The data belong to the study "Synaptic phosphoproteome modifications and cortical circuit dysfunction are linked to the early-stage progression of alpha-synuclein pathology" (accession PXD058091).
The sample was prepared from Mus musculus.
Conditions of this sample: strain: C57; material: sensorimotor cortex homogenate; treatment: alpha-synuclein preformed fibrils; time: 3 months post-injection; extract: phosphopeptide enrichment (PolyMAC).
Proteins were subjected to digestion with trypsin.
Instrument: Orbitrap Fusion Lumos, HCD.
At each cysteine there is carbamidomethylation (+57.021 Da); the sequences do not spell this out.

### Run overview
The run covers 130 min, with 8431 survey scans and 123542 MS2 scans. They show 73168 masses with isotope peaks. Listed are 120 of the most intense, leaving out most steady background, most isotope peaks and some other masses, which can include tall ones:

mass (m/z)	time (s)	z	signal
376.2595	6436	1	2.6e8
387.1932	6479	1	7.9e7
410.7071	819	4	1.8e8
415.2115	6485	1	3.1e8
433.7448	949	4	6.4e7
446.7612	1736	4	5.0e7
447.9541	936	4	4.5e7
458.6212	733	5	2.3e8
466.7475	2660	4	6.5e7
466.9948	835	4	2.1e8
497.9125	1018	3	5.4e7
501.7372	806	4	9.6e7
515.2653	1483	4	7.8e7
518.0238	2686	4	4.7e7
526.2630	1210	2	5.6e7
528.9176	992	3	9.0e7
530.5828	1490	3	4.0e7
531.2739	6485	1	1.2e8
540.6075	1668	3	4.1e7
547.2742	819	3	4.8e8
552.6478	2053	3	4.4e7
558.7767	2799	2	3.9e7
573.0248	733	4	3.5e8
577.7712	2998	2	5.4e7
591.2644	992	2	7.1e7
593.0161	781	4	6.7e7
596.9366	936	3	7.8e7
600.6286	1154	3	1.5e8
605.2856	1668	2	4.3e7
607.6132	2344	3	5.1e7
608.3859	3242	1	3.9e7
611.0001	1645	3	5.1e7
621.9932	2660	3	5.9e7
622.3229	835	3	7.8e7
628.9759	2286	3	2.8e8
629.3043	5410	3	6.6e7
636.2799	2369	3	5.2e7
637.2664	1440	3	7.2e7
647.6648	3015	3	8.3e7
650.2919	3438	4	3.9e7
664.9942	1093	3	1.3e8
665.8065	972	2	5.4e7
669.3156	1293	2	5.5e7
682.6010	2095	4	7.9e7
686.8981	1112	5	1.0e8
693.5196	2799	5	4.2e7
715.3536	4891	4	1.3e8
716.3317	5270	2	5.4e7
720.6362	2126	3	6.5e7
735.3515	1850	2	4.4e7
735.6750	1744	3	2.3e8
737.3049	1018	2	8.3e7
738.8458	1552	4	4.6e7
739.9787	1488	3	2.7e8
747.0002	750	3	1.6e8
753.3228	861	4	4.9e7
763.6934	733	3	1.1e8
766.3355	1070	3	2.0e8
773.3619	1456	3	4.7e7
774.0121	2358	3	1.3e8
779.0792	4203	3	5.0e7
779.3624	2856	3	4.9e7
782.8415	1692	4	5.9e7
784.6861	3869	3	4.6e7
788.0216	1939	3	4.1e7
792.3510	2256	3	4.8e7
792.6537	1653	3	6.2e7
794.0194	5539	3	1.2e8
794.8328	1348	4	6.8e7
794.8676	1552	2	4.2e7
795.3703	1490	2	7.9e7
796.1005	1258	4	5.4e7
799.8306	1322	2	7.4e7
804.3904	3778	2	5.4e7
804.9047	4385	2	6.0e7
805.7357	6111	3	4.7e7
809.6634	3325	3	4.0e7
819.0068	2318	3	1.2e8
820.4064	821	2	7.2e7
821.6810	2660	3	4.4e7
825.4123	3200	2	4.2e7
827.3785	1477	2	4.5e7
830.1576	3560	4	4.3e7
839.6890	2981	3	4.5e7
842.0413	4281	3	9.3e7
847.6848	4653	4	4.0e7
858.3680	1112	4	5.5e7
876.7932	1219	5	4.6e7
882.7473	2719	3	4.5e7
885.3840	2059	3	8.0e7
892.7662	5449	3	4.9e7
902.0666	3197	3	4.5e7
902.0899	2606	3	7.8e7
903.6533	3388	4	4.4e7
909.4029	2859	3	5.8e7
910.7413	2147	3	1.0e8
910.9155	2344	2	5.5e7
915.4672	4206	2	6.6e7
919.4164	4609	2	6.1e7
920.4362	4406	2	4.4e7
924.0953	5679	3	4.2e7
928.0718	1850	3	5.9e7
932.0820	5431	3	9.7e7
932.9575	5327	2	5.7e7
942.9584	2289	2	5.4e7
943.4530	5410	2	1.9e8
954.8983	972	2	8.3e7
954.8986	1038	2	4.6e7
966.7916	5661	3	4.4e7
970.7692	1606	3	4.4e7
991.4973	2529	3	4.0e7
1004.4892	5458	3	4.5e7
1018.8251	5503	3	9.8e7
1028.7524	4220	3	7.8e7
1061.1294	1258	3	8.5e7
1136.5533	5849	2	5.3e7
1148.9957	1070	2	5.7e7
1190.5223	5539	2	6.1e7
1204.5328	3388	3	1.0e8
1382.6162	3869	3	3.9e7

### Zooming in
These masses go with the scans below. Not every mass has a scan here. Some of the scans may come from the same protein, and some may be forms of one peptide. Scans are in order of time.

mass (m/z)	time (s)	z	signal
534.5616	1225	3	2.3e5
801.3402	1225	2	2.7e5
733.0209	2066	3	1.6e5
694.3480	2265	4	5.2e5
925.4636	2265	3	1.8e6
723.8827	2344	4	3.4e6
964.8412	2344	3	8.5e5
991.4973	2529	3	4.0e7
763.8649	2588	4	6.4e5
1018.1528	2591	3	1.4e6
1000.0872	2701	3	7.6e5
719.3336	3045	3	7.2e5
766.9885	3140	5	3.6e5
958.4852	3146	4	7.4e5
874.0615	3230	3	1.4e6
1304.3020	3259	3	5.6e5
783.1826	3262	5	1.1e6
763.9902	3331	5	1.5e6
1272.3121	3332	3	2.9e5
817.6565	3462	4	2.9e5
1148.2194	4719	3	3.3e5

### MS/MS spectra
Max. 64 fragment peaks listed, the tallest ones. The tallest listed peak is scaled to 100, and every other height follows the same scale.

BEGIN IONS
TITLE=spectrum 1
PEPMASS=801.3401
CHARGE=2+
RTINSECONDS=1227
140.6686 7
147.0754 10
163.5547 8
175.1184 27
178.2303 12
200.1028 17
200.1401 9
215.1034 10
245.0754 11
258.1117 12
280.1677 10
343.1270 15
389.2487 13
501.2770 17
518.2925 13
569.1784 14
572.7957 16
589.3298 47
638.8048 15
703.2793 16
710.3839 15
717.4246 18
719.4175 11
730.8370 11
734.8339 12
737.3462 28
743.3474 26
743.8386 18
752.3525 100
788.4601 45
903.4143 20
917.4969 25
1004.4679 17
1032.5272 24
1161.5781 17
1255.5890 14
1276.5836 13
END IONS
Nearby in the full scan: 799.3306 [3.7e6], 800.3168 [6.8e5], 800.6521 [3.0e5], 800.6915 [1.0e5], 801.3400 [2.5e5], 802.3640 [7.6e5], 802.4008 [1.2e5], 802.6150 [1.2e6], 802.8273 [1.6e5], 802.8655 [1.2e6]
Peak annotations: 752.3525 = parent-H3PO4++ | 589.3298 = y(5) | 788.4601 = y(7) | 175.1184 = y(1) | 917.4969 = y(8) | 1032.5272 = y(9) | 717.4246 = y(6) | 1161.5781 = y(10) | 343.1270 = b(4)-H3PO4 | 638.8048 = y(11)++ | 389.2487 = y(3) | 518.2925 = y(4) | 1276.5836 = y(11) | 245.0754 = int N[Deamidated]E | 200.1401 = int AK
ID: S[Phospho]SAN[Deamidated]EDEAKAETIR
How sure: 90%

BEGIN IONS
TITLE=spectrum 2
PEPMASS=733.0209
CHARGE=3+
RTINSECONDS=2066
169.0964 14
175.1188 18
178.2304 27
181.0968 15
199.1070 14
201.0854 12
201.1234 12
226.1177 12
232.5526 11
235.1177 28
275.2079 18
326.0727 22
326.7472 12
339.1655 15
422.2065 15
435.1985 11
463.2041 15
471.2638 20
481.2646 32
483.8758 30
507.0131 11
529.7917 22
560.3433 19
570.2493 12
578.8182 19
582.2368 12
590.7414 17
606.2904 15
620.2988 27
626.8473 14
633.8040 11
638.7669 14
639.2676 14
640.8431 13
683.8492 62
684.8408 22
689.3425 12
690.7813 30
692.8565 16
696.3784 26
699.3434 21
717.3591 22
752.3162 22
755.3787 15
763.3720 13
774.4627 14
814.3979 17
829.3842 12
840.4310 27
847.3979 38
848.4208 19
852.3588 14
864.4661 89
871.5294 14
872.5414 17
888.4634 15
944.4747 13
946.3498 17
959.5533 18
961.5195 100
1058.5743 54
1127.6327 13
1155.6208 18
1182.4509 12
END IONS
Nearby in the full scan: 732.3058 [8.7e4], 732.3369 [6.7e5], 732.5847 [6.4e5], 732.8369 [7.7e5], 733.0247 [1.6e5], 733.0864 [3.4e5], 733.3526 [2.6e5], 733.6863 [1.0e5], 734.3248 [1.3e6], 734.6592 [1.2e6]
Peak annotations: 961.5195 = y(9) | 864.4661 = y(8) | 1058.5743 = y(10) | 847.3979 = b(10)-H3PO4 | 481.2646 = y(9)++ | 696.3784 = y(6) | 529.7917 = y(10)++ | 326.0727 = b(3) | 471.2638 = y(4) | 1155.6208 = y(11) | 175.1188 = y(1) | 339.1655 = int PSGP | 422.2065 = b(5)-H3PO4 | 606.2904 = b(7)-H3PO4 | 626.8473 = y(12)++
ID: SGT[Phospho]PPPSPSGPPPPPAPQPQAR
How sure: 45%
Close rivals: S[Phospho]GTPPPSPSGPPPPPAPQPQAR [40%]; SGTPPPS[Phospho]PSGPPPPPAPQPQAR [10%]
Too few site-determining ions to place the modification firmly.

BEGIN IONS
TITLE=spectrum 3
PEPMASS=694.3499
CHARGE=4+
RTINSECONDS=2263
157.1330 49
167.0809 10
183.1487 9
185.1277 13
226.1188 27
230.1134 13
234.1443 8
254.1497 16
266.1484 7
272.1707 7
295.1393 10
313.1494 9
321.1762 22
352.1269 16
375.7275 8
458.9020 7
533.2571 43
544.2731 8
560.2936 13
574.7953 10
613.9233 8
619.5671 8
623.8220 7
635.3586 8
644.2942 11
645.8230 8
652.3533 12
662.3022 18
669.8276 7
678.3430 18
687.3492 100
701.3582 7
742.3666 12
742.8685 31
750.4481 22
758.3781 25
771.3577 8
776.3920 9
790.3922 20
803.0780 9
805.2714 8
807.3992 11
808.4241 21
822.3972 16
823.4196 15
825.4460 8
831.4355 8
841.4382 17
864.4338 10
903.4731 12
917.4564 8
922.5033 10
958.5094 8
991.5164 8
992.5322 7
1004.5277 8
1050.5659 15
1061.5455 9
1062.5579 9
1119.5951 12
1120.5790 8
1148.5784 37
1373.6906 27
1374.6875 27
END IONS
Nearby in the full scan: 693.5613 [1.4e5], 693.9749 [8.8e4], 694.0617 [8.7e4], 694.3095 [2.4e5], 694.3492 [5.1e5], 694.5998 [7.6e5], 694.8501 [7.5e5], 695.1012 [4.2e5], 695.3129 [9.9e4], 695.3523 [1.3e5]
Peak annotations: 687.3492 = y(13)++ | 157.1330 = a(2) | 533.2571 = y(5) | 1148.5784 = y(11) | 742.8685 = y(14)-NH3++ | 1374.6875 = y(13) iso1 | 1373.6906 = y(13) | 226.1188 = int PQ | 321.1762 = y(3) | 808.4241 = y(22)+++ | 790.3922 = y(7) | 678.3430 = y(13)-H2O++ | 662.3022 = y(6) | 254.1497 = b(3)-H3PO4 | 352.1269 = b(3) | 230.1134 = int TQ | 185.1277 = b(2) | 742.3666 = y(14)-H2O++ | 652.3533 = b(12)-H3PO4++ | 903.4731 = y(8) | 644.2942 = y(6)-H2O | 574.7953 = y(11)++ | 295.1393 = int PQS-H2O | 1062.5579 = y(10) iso1 | 1061.5455 = y(10) | 313.1494 = int PQS | 1004.5277 = y(9) | 234.1443 = y(2) | 635.3586 = b(6)-H3PO4 | 701.3582 = b(12)++
ID: ALS[Phospho]PQRPLTTQQPQSGTLKEPDSSK
How sure: 98%

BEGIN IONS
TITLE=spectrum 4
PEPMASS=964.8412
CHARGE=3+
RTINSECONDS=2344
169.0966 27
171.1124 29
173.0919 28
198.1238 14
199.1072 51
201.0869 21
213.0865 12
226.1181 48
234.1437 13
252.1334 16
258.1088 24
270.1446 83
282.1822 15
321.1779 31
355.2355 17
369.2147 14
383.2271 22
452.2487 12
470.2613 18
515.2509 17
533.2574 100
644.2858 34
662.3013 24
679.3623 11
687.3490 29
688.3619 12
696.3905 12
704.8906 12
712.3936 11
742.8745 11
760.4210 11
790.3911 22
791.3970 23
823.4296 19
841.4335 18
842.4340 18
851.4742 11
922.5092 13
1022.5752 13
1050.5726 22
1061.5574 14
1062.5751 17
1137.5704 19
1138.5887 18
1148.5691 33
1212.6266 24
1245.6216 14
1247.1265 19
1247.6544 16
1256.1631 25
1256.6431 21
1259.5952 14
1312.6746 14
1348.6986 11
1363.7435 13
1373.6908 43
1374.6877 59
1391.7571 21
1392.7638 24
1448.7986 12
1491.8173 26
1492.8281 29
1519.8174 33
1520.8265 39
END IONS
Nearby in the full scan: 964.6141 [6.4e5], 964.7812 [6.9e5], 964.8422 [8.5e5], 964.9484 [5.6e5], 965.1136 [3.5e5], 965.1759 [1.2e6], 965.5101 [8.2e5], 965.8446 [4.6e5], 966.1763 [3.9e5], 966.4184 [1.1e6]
Compared with scan 3, this peptide measures about 118.13 Da heavier. The peaks in common include scan 3's y(3), y(5), y(6), y(7), y(10), y(11), y(13) and y(13)++. Moved by the same mass, divided by the ion's charge: scan 3's b(3) to 470.2613 (b(5) here), b(12)++ to 760.4210 (b(14)++ here).
Peak annotations: 533.2574 = y(5) | 270.1446 = b(3) | 1374.6877 = y(13) iso1 | 199.1072 = b(2) | 226.1181 = int PQ | 1373.6908 = y(13) | 1520.8265 = b(14) iso1 | 644.2858 = y(6)-H2O | 1148.5691 = y(11) | 1519.8174 = b(14) | 321.1779 = y(3) | 687.3490 = y(13)++ | 171.1124 = a(2) | 169.0966 = int PA | 1392.7638 = b(13) iso1 | 662.3013 = y(6) | 790.3911 = y(7) | 383.2271 = b(4) | 1391.7571 = b(13) | 1247.1265 = y(23)-NH3++ | 470.2613 = b(5) | 355.2355 = a(4) | 515.2509 = y(5)-H2O | 252.1334 = b(3)-H2O | 282.1822 = int PAL | 369.2147 = int PALS | 1259.5952 = y(12)-NH3 | 198.1238 = int PQ-CO | 1061.5574 = y(10) | 234.1437 = y(2) | 696.3905 = b(13)++ | 213.0865 = int PD | 452.2487 = y(8)++ | 760.4210 = b(14)++ | 851.4742 = b(8) | 742.8745 = y(14)-NH3++
ID: TPALSPQRPLTTQQPQSGTLKEPDSSK
How sure: 99%

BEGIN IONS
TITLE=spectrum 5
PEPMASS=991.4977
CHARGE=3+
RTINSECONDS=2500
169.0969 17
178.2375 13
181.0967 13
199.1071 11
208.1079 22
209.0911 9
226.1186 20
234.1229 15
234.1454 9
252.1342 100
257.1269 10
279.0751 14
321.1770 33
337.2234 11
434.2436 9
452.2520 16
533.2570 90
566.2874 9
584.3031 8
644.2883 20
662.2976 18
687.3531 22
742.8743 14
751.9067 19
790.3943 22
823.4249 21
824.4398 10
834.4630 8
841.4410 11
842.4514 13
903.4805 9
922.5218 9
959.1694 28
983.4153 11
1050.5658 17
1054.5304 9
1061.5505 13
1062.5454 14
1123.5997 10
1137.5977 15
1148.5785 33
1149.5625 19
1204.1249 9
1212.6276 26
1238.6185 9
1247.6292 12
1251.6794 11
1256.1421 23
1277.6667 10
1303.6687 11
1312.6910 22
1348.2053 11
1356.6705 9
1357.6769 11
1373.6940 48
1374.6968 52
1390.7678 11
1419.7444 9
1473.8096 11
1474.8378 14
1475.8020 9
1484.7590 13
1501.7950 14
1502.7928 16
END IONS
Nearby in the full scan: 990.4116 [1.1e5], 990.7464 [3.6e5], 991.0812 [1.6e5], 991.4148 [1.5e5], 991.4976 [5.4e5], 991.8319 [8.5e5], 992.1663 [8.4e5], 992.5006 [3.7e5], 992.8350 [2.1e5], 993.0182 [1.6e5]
Compared with scan 4, this peptide measures about 79.97 Da heavier. The peaks in common include scan 4's y(3), y(5), y(6), y(7), y(10), y(11), y(13) and y(13)++. Shifted by that mass: scan 4's b(2) to 279.0751.
Peak annotations: 252.1342 = b(3)-H3PO4 | 533.2570 = y(5) | 1374.6968 = y(13) iso1 | 1373.6940 = y(13) | 1148.5785 = y(11) | 321.1770 = y(3) | 687.3531 = y(13)++ | 790.3943 = y(7) | 226.1186 = int PQ | 644.2883 = y(6)-H2O | 662.2976 = y(6) | 169.0969 = int PA | 452.2520 = b(5)-H3PO4 | 279.0751 = b(2) | 742.8743 = y(14)-NH3++ | 1062.5454 = y(10) iso1 | 181.0967 = b(2)-H3PO4 | 1061.5505 = y(10) | 1357.6769 = y(13)-NH3 iso1 | 1303.6687 = y(24)-NH3++ | 1277.6667 = b(24)-H3PO4++ | 257.1269 = int QQ | 566.2874 = y(11)-NH3++ | 234.1454 = y(2) | 1356.6705 = y(13)-NH3 | 903.4805 = y(8) | 584.3031 = int PQSGTL
ID: T[Phospho]PALSPQRPLTTQQPQSGTLKEPDSSK
How sure: 55%
Close rivals: TPALS[Phospho]PQRPLTTQQPQSGTLKEPDSSK [25%]; something else [20%]
Too few site-determining ions to place the modification firmly.

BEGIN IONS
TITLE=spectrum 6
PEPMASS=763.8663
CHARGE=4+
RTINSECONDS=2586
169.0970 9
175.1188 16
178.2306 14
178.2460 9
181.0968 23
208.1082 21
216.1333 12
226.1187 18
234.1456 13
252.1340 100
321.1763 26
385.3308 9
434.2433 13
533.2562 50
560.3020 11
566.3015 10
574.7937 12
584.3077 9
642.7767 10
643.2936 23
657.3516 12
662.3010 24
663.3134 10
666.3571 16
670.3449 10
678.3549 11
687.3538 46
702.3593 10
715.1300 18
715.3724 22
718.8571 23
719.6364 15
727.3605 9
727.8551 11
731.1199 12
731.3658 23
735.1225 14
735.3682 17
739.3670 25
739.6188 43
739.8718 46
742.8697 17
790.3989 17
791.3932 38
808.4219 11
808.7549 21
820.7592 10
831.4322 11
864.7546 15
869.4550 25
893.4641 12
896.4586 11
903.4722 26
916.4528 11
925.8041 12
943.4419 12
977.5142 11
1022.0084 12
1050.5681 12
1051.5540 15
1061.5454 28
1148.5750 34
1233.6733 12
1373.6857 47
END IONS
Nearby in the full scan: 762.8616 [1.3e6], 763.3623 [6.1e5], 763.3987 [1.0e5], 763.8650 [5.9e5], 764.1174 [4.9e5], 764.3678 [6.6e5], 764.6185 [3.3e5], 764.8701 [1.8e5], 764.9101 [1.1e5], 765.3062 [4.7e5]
Relative to scan 4, the neutral mass is about 159.93 Da heavier. Shared peaks include scan 4's y(3), y(5), y(6), y(7), y(10), y(11), y(13) and y(13)++.
Peak annotations: 252.1340 = b(3)-H3PO4 | 533.2562 = y(5) | 1373.6857 = y(13) | 739.8718 = parent-H3PO4++++ iso2 | 687.3538 = y(13)++ | 739.6188 = parent-H3PO4++++ iso1 | 791.3932 = b(14)-H3PO4++ | 1148.5750 = y(11) | 1061.5454 = y(10) | 321.1763 = y(3) | 903.4722 = y(8) | 739.3670 = parent-H3PO4++++ | 662.3010 = y(6) | 181.0968 = b(2)-H3PO4 | 808.7549 = y(22)+++ iso1 | 226.1187 = int PQ | 790.3989 = y(7) | 742.8697 = y(14)-NH3++ | 234.1456 = y(2) | 216.1333 = y(2)-H2O | 574.7937 = y(11)++ | 808.4219 = y(22)+++ | 678.3549 = y(13)-H2O++ | 916.4528 = y(17)++ | 169.0970 = int PA | 727.3605 = b(13)-H3PO4++ | 584.3077 = int PQSGTL
ID: T[Phospho]PALS[Phospho]PQRPLTTQQPQSGTLKEPDSSK
How sure: 95%

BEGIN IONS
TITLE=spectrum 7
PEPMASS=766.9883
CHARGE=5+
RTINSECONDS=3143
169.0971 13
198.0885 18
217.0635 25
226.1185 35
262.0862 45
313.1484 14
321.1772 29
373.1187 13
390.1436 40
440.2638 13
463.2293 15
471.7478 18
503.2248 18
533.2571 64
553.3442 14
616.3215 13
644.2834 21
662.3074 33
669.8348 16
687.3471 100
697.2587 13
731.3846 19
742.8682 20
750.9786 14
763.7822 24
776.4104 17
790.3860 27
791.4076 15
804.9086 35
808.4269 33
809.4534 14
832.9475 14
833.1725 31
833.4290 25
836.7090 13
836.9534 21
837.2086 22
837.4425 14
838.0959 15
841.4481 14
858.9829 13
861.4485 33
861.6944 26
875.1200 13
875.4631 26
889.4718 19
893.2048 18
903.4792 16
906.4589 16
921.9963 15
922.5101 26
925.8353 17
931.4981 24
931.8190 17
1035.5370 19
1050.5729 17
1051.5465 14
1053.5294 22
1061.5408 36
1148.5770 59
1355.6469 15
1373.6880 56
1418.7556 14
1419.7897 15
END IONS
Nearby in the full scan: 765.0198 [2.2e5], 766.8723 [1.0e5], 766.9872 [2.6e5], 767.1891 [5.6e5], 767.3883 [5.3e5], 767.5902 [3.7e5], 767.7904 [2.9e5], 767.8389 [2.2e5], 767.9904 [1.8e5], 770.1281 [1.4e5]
Peak annotations: 687.3471 = y(13)++ | 533.2571 = y(5) | 1148.5770 = y(11) | 1373.6880 = y(13) | 262.0862 = b(2) | 390.1436 = b(3) | 1061.5408 = y(10) | 226.1185 = int PQ | 808.4269 = y(22)+++ | 662.3074 = y(6) | 321.1772 = y(3) | 790.3860 = y(7) | 644.2834 = y(6)-H2O | 742.8682 = y(14)-NH3++ | 471.7478 = b(8)-H3PO4++ | 503.2248 = b(4) | 198.0885 = b(2)-CH4SO | 903.4792 = y(8) | 313.1484 = int SPQ | 837.4425 = y(23)+++ | 841.4481 = b(7)-H2O | 875.1200 = y(24)+++ | 169.0971 = int PA | 616.3215 = b(5) | 373.1187 = b(3)-NH3
ID: M[Oxidation]NQLLSRT[Phospho]PALSPQRPLTTQQPQSGTLKEPDSSK
How sure: 50%
Close rivals: M[Oxidation]NQLLSRTPALS[Phospho]PQRPLTTQQPQSGTLKEPDSSK [20%]; M[Oxidation]NQLLS[Phospho]RTPALSPQRPLTTQQPQSGTLKEPDSSK [15%]; something else [15%]
Too few site-determining ions to place the modification firmly.

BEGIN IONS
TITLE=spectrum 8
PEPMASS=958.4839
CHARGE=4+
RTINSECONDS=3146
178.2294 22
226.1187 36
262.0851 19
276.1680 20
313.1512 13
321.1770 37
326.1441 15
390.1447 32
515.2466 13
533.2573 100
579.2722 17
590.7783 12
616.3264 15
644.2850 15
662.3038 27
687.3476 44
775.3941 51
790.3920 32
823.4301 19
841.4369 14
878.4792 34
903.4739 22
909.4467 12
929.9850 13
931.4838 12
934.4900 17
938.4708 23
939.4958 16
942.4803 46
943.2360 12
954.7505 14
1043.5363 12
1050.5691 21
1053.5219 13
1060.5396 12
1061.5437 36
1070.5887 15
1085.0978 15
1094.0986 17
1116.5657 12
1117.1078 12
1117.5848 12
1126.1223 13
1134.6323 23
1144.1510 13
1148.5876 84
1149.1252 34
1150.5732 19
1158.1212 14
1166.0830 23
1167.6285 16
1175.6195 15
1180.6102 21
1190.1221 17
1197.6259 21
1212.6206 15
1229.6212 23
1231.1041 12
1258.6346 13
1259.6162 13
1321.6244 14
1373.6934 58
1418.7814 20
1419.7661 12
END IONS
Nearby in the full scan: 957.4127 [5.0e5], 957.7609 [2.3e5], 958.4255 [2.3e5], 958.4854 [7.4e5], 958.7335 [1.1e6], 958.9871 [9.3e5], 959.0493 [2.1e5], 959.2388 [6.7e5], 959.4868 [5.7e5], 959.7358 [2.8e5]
Peak annotations: 533.2573 = y(5) | 1148.5876 = y(11) | 1373.6934 = y(13) | 942.4803 = b(8)-H3PO4 | 687.3476 = y(13)++ | 321.1770 = y(3) | 1061.5437 = y(10) | 226.1187 = int PQ | 790.3920 = y(7) | 390.1447 = b(3) | 662.3038 = y(6) | 1229.6212 = b(21)++ | 903.4739 = y(8) | 1180.6102 = b(21)-H3PO4++ | 262.0851 = b(2) | 326.1441 = b(3)-CH4SO | 644.2850 = y(6)-H2O | 841.4369 = b(7)-H3PO4 | 1321.6244 = b(11) | 1259.6162 = y(12)-NH3 | 313.1512 = int SPQ | 515.2466 = y(5)-H2O | 1258.6346 = y(12)-H2O | 1043.5363 = y(10)-H2O
ID: M[Oxidation]NQLLS[Phospho]RTPALSPQRPLTTQQPQSGTLKEPDSSK
How sure: 40%
Close rivals: M[Oxidation]NQLLSRT[Phospho]PALSPQRPLTTQQPQSGTLKEPDSSK [35%]; M[Oxidation]NQLLSRTPALS[Phospho]PQRPLTTQQPQSGTLKEPDSSK [10%]
Too few site-determining ions to place the modification firmly.

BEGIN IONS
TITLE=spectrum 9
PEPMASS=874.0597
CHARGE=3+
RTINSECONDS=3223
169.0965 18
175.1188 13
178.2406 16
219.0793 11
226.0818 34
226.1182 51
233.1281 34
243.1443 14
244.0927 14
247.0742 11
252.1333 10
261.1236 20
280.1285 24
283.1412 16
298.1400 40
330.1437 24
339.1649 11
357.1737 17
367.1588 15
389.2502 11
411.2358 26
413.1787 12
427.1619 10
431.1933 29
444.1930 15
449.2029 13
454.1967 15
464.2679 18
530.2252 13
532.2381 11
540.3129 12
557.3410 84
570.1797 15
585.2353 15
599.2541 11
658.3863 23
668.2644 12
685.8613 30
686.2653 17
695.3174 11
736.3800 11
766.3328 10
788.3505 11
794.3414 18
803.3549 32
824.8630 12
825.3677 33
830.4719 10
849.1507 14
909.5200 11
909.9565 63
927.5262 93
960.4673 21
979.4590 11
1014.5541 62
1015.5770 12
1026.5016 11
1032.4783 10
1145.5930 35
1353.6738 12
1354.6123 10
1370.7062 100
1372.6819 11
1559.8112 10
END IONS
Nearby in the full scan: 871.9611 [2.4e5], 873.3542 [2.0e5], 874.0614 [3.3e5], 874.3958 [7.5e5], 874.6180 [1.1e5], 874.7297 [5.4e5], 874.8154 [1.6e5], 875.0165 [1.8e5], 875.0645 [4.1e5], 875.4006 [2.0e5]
Peak annotations: 1370.7062 = y(13) | 927.5262 = y(9) | 557.3410 = y(5) | 909.9565 = y(17)++ | 1014.5541 = y(10) | 226.1182 = int PQ | 1145.5930 = y(11) | 233.1281 = int PY-CO | 685.8613 = y(13)++ | 411.2358 = int PANK | 658.3863 = y(6) | 960.4673 = y(18)++ | 261.1236 = int PY | 169.0965 = int PA | 464.2679 = y(9)++ | 357.1737 = b(4)-H3PO4 | 283.1412 = int PAN | 570.1797 = b(5) | 444.1930 = int PQMS | 244.0927 = b(3)-H3PO4 | 243.1443 = int NK | 449.2029 = int TPYS | 540.3129 = y(5)-NH3 | 1353.6738 = y(13)-NH3 | 389.2502 = y(3) | 736.3800 = y(14)++ | 247.0742 = int DM | 219.0793 = int MS | 909.5200 = y(9)-H2O | 830.4719 = y(8)
ID: SS[Phospho]SLDMTPYSTPQMSPATTPANKK
How sure: 35%
Close rivals: SSS[Phospho]LDMTPYSTPQMSPATTPANKK [30%]; S[Phospho]SSLDMTPYSTPQMSPATTPANKK [30%]
Too few site-determining ions to place the modification firmly.

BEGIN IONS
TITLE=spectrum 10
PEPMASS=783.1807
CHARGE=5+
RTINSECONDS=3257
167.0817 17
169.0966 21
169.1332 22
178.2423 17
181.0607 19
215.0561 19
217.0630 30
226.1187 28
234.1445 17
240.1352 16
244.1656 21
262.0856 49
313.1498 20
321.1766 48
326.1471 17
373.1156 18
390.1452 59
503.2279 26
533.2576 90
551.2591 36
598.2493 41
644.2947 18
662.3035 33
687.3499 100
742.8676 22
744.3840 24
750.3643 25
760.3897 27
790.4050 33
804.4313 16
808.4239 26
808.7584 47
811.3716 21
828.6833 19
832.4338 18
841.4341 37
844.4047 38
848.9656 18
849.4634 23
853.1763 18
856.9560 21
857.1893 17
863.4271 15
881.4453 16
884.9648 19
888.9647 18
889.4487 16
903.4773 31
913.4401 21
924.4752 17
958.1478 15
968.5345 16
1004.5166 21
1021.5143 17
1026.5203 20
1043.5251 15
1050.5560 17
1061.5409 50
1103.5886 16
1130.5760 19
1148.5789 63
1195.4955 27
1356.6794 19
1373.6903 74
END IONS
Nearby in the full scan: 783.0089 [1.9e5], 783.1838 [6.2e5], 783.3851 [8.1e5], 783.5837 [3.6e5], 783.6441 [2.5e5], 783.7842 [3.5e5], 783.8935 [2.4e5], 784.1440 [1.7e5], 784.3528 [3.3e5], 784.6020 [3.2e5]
Peak annotations: 687.3499 = y(13)++ | 533.2576 = y(5) | 1373.6903 = y(13) | 1148.5789 = y(11) | 390.1452 = b(3) | 1061.5409 = y(10) | 262.0856 = b(2) | 321.1766 = y(3) | 808.7584 = y(22)+++ iso1 | 841.4341 = b(7)-H2O | 662.3035 = y(6) | 903.4773 = y(8) | 226.1187 = int PQ | 808.4239 = y(22)+++ | 503.2279 = b(4) | 742.8676 = y(14)-NH3++ | 1004.5166 = y(9) | 169.0966 = int PA | 313.1498 = int PQS | 1130.5760 = y(11)-H2O | 1356.6794 = y(13)-NH3 | 644.2947 = y(6)-H2O | 373.1156 = b(3)-NH3 | 234.1445 = y(2) | 1021.5143 = y(19)++ | 326.1471 = b(3)-CH4SO | 1043.5251 = y(10)-H2O
ID: M[Oxidation]NQLLSRT[Phospho]PALS[Phospho]PQRPLTTQQPQSGTLKEPDSSK with an M+1 precursor
How sure: 40%
Close rivals: M[Oxidation]NQLLS[Phospho]RTPALS[Phospho]PQRPLTTQQPQSGTLKEPDSSK with an M+1 precursor [25%]; M[Oxidation]NQLLS[Phospho]RT[Phospho]PALSPQRPLTTQQPQSGTLKEPDSSK with an M+1 precursor [15%]; something else [20%]
Too few site-determining ions to place the modification firmly.

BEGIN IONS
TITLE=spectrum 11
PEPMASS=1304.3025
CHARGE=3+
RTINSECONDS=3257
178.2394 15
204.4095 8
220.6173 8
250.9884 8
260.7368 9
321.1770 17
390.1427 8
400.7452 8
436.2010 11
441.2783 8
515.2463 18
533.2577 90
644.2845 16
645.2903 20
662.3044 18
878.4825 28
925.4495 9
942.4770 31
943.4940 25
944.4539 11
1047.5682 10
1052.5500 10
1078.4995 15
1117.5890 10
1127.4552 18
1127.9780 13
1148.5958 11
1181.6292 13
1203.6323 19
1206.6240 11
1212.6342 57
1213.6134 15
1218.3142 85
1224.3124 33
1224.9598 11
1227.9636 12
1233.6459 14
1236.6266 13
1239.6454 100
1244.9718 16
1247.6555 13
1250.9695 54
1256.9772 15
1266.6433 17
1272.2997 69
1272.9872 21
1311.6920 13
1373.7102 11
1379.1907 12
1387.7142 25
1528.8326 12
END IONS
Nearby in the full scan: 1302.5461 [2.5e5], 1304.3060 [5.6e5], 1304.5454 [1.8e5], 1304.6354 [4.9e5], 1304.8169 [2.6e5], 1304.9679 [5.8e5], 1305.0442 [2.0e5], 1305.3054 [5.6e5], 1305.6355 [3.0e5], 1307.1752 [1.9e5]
Peak annotations: 533.2577 = y(5) | 942.4770 = b(8)-H3PO4 | 1387.7142 = y(25)++ | 1203.6323 = y(22)-NH3++ | 662.3044 = y(6) | 515.2463 = y(5)-H2O | 321.1770 = y(3) | 644.2845 = y(6)-H2O | 1379.1907 = y(25)-NH3++ | 436.2010 = y(4) | 1373.7102 = y(13) | 1148.5958 = y(11) | 390.1427 = b(3)
ID: M[Oxidation]NQLLSRT[Phospho]PALS[Phospho]PQRPLTTQQPQSGTLKEPDSSK
How sure: 35%
Close rivals: M[Oxidation]NQLLS[Phospho]RTPALS[Phospho]PQRPLTTQQPQSGTLKEPDSSK [20%]; M[Oxidation]NQLLSRT[Phospho]PALSPQRPLTT[Phospho]QQPQSGTLKEPDSSK [5%]; M[Oxidation]NQLLS[Phospho]RT[Phospho]PALSPQRPLTTQQPQSGTLKEPDSSK [5%]; something else [35%]
Too few site-determining ions to place the modification firmly.

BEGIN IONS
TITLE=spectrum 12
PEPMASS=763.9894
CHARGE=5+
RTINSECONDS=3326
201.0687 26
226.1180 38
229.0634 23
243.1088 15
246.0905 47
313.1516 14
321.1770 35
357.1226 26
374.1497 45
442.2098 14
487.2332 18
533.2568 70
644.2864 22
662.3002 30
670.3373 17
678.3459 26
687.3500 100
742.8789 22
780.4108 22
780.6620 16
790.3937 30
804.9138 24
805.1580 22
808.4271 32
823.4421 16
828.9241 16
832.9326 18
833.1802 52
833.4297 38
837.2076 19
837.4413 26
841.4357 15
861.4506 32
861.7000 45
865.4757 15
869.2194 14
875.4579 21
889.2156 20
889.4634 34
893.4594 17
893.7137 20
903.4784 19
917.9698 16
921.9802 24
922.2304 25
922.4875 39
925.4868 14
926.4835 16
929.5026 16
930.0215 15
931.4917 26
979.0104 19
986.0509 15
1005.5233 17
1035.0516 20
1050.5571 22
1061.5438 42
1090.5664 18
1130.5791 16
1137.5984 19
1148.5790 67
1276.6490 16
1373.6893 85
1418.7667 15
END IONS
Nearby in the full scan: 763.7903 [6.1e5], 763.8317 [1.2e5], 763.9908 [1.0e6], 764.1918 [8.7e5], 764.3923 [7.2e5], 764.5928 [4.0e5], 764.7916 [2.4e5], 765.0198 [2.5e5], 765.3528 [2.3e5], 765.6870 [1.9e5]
Peak annotations: 687.3500 = y(13)++ | 1373.6893 = y(13) | 533.2568 = y(5) | 1148.5790 = y(11) | 246.0905 = b(2) | 374.1497 = b(3) | 1061.5438 = y(10) | 226.1180 = int PQ | 321.1770 = y(3) | 808.4271 = y(22)+++ | 662.3002 = y(6) | 790.3937 = y(7) | 678.3459 = y(13)-H2O++ | 357.1226 = b(3)-NH3 | 837.4413 = y(23)+++ | 229.0634 = b(2)-NH3 | 644.2864 = y(6)-H2O | 903.4784 = y(8) | 1090.5664 = y(20)-H2O++ | 487.2332 = b(4) | 1276.6490 = y(12) | 926.4835 = b(8)-H3PO4 | 1130.5791 = y(11)-H2O | 243.1088 = int NQ | 313.1516 = int SPQ
ID: MNQLLS[Phospho]RTPALSPQRPLTTQQPQSGTLKEPDSSK with an M+1 precursor
How sure: 85%
Close rivals: something else [15%]

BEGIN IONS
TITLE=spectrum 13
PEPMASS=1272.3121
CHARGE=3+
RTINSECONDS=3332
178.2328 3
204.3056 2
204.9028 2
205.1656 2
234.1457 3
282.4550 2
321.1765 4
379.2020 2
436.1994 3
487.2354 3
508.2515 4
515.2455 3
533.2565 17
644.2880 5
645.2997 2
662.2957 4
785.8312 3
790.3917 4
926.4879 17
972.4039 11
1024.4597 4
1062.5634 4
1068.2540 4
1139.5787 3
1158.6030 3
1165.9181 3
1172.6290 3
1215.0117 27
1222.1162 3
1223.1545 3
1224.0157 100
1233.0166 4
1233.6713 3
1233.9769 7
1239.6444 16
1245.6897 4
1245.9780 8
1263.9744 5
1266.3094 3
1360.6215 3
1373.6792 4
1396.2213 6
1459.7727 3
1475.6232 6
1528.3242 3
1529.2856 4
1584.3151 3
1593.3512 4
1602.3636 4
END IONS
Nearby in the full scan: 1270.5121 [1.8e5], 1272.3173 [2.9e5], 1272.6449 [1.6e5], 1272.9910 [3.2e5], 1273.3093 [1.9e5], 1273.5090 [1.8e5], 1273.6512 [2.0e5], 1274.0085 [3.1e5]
Relative to scan 6, this peptide measures about 762.48 Da heavier. The peaks in common include scan 6's y(2), y(3), y(5), y(6), y(7) and y(13).
Peak annotations: 926.4879 = b(8)-H3PO4 | 533.2565 = y(5) | 1239.6444 = parent-H3PO4+++ | 1396.2213 = y(26)++ | 644.2880 = y(6)-H2O | 790.3917 = y(7) | 1024.4597 = b(8) | 1373.6792 = y(13) | 321.1765 = y(3) | 662.2957 = y(6) | 1172.6290 = b(21)-H3PO4++ | 1528.3242 = b(28)-H3PO4++ | 515.2455 = y(5)-H2O | 1266.3094 = parent-H2O+++ | 436.1994 = y(4) | 234.1457 = y(2) | 487.2354 = b(4)
ID: MNQLLSRT[Phospho]PALSPQRPLTTQQPQSGTLKEPDSSK
How sure: 50%
Close rivals: MNQLLS[Phospho]RTPALSPQRPLTTQQPQSGTLKEPDSSK [35%]; something else [15%]
Too few site-determining ions to place the modification firmly.

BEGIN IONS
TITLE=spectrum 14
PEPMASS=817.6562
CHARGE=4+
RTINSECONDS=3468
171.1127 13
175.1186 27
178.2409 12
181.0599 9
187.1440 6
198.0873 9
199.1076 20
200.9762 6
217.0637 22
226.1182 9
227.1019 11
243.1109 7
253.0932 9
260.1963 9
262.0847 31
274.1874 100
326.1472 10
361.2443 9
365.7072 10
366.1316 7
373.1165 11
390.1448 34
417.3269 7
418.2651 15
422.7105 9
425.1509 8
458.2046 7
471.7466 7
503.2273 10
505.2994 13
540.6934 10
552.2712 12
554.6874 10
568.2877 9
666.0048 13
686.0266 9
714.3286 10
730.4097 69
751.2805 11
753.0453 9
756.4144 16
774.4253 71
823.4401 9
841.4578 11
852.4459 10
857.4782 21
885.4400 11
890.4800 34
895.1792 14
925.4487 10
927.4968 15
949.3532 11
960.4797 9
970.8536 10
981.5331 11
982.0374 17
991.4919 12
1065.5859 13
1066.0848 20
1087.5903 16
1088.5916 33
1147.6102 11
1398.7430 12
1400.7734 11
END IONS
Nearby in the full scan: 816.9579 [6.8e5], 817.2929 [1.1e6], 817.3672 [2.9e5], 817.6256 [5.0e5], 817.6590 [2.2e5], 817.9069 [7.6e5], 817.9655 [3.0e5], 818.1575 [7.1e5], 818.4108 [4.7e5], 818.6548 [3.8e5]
Peak annotations: 730.4097 = y(7) | 890.4800 = y(16)++ | 390.1448 = b(3) | 262.0847 = b(2) | 1066.0848 = y(20)-H3PO4++ iso1 | 982.0374 = y(18)-H3PO4++ iso1 | 418.2651 = y(4) | 505.2994 = y(5) | 1065.5859 = y(20)-H3PO4++ | 991.4919 = b(17)-H3PO4++ | 1398.7430 = y(13) | 373.1165 = b(3)-NH3 | 981.5331 = y(18)-H3PO4++ | 503.2273 = b(4) | 326.1472 = b(3)-CH4SO | 365.7072 = y(7)++ | 361.2443 = y(3) | 198.0873 = b(2)-CH4SO | 260.1963 = y(2) | 425.1509 = int SRT[Phospho] | 471.7466 = b(8)-H3PO4++
ID: M[Oxidation]NQLLSRT[Phospho]PALS[Phospho]PQRPLTTQQPQSGTLK
How sure: 60%
Close rivals: M[Oxidation]NQLLS[Phospho]RTPALS[Phospho]PQRPLTTQQPQSGTLK [40%]
Too few site-determining ions to place the modification firmly.

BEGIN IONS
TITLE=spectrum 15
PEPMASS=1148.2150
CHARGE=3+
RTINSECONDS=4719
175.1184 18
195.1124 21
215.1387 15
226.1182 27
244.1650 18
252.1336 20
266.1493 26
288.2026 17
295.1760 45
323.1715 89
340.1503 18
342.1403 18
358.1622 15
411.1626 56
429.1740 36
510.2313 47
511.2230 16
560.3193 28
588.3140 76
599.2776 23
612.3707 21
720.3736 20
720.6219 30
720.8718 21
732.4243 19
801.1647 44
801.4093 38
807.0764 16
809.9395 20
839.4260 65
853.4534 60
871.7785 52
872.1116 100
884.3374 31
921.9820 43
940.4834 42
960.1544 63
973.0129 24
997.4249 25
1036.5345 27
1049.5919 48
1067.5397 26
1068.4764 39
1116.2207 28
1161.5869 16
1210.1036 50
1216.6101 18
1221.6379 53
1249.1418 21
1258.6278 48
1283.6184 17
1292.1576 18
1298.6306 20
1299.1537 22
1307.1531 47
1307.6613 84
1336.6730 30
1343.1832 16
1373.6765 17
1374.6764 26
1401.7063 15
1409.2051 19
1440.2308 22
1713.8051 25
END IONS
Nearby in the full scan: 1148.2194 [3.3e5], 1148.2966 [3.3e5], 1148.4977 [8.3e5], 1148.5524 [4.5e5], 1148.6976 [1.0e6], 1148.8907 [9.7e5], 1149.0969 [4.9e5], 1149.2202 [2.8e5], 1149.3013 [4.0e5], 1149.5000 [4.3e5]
Peak annotations: -
ID: no confident match

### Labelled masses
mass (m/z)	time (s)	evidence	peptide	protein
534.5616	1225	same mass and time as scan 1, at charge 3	S[Phospho]SAN[Deamidated]EDEAKAETIR	Syn2
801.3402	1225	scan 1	S[Phospho]SAN[Deamidated]EDEAKAETIR	Syn2
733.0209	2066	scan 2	SGT[Phospho]PPPSPSGPPPPPAPQPQAR (site uncertain)	Wfs1
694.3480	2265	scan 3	ALS[Phospho]PQRPLTTQQPQSGTLKEPDSSK	Syn2
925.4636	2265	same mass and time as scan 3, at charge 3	ALS[Phospho]PQRPLTTQQPQSGTLKEPDSSK	Syn2
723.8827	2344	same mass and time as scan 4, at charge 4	TPALSPQRPLTTQQPQSGTLKEPDSSK	Syn2
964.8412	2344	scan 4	TPALSPQRPLTTQQPQSGTLKEPDSSK	Syn2
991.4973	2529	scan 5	T[Phospho]PALSPQRPLTTQQPQSGTLKEPDSSK (uncertain)	Syn2, if the peptide is right
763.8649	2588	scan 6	T[Phospho]PALS[Phospho]PQRPLTTQQPQSGTLKEPDSSK	Syn2
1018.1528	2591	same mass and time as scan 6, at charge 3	T[Phospho]PALS[Phospho]PQRPLTTQQPQSGTLKEPDSSK	Syn2
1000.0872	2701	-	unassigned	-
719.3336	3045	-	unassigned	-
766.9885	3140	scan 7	M[Oxidation]NQLLSRT[Phospho]PALSPQRPLTTQQPQSGTLKEPDSSK (site uncertain)	Syn2
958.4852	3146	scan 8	M[Oxidation]NQLLS[Phospho]RTPALSPQRPLTTQQPQSGTLKEPDSSK (site uncertain)	Syn2
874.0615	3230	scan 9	SS[Phospho]SLDMTPYSTPQMSPATTPANKK (site uncertain)	Gapvd1
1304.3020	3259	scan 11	M[Oxidation]NQLLSRT[Phospho]PALS[Phospho]PQRPLTTQQPQSGTLKEPDSSK (only a guess)	Syn2, if the peptide is right
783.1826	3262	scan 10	M[Oxidation]NQLLSRT[Phospho]PALS[Phospho]PQRPLTTQQPQSGTLKEPDSSK with an M+1 precursor (only a guess)	Syn2, if the peptide is right
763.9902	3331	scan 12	MNQLLS[Phospho]RTPALSPQRPLTTQQPQSGTLKEPDSSK with an M+1 precursor	Syn2
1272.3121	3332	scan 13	MNQLLSRT[Phospho]PALSPQRPLTTQQPQSGTLKEPDSSK (site uncertain)	Syn2
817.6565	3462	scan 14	M[Oxidation]NQLLSRT[Phospho]PALS[Phospho]PQRPLTTQQPQSGTLK (site uncertain)	Syn2
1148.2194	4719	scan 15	unassigned	-

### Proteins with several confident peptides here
- Scans 1, 3, 4, 6, 7, 8, 12, 13 and 14: 5 peptides of Synapsin-2 (Syn2, Q64332). These scans cover residues 415-448 and 561-574 of its 586 residues. Scans 5, 10 and 11 may belong here too.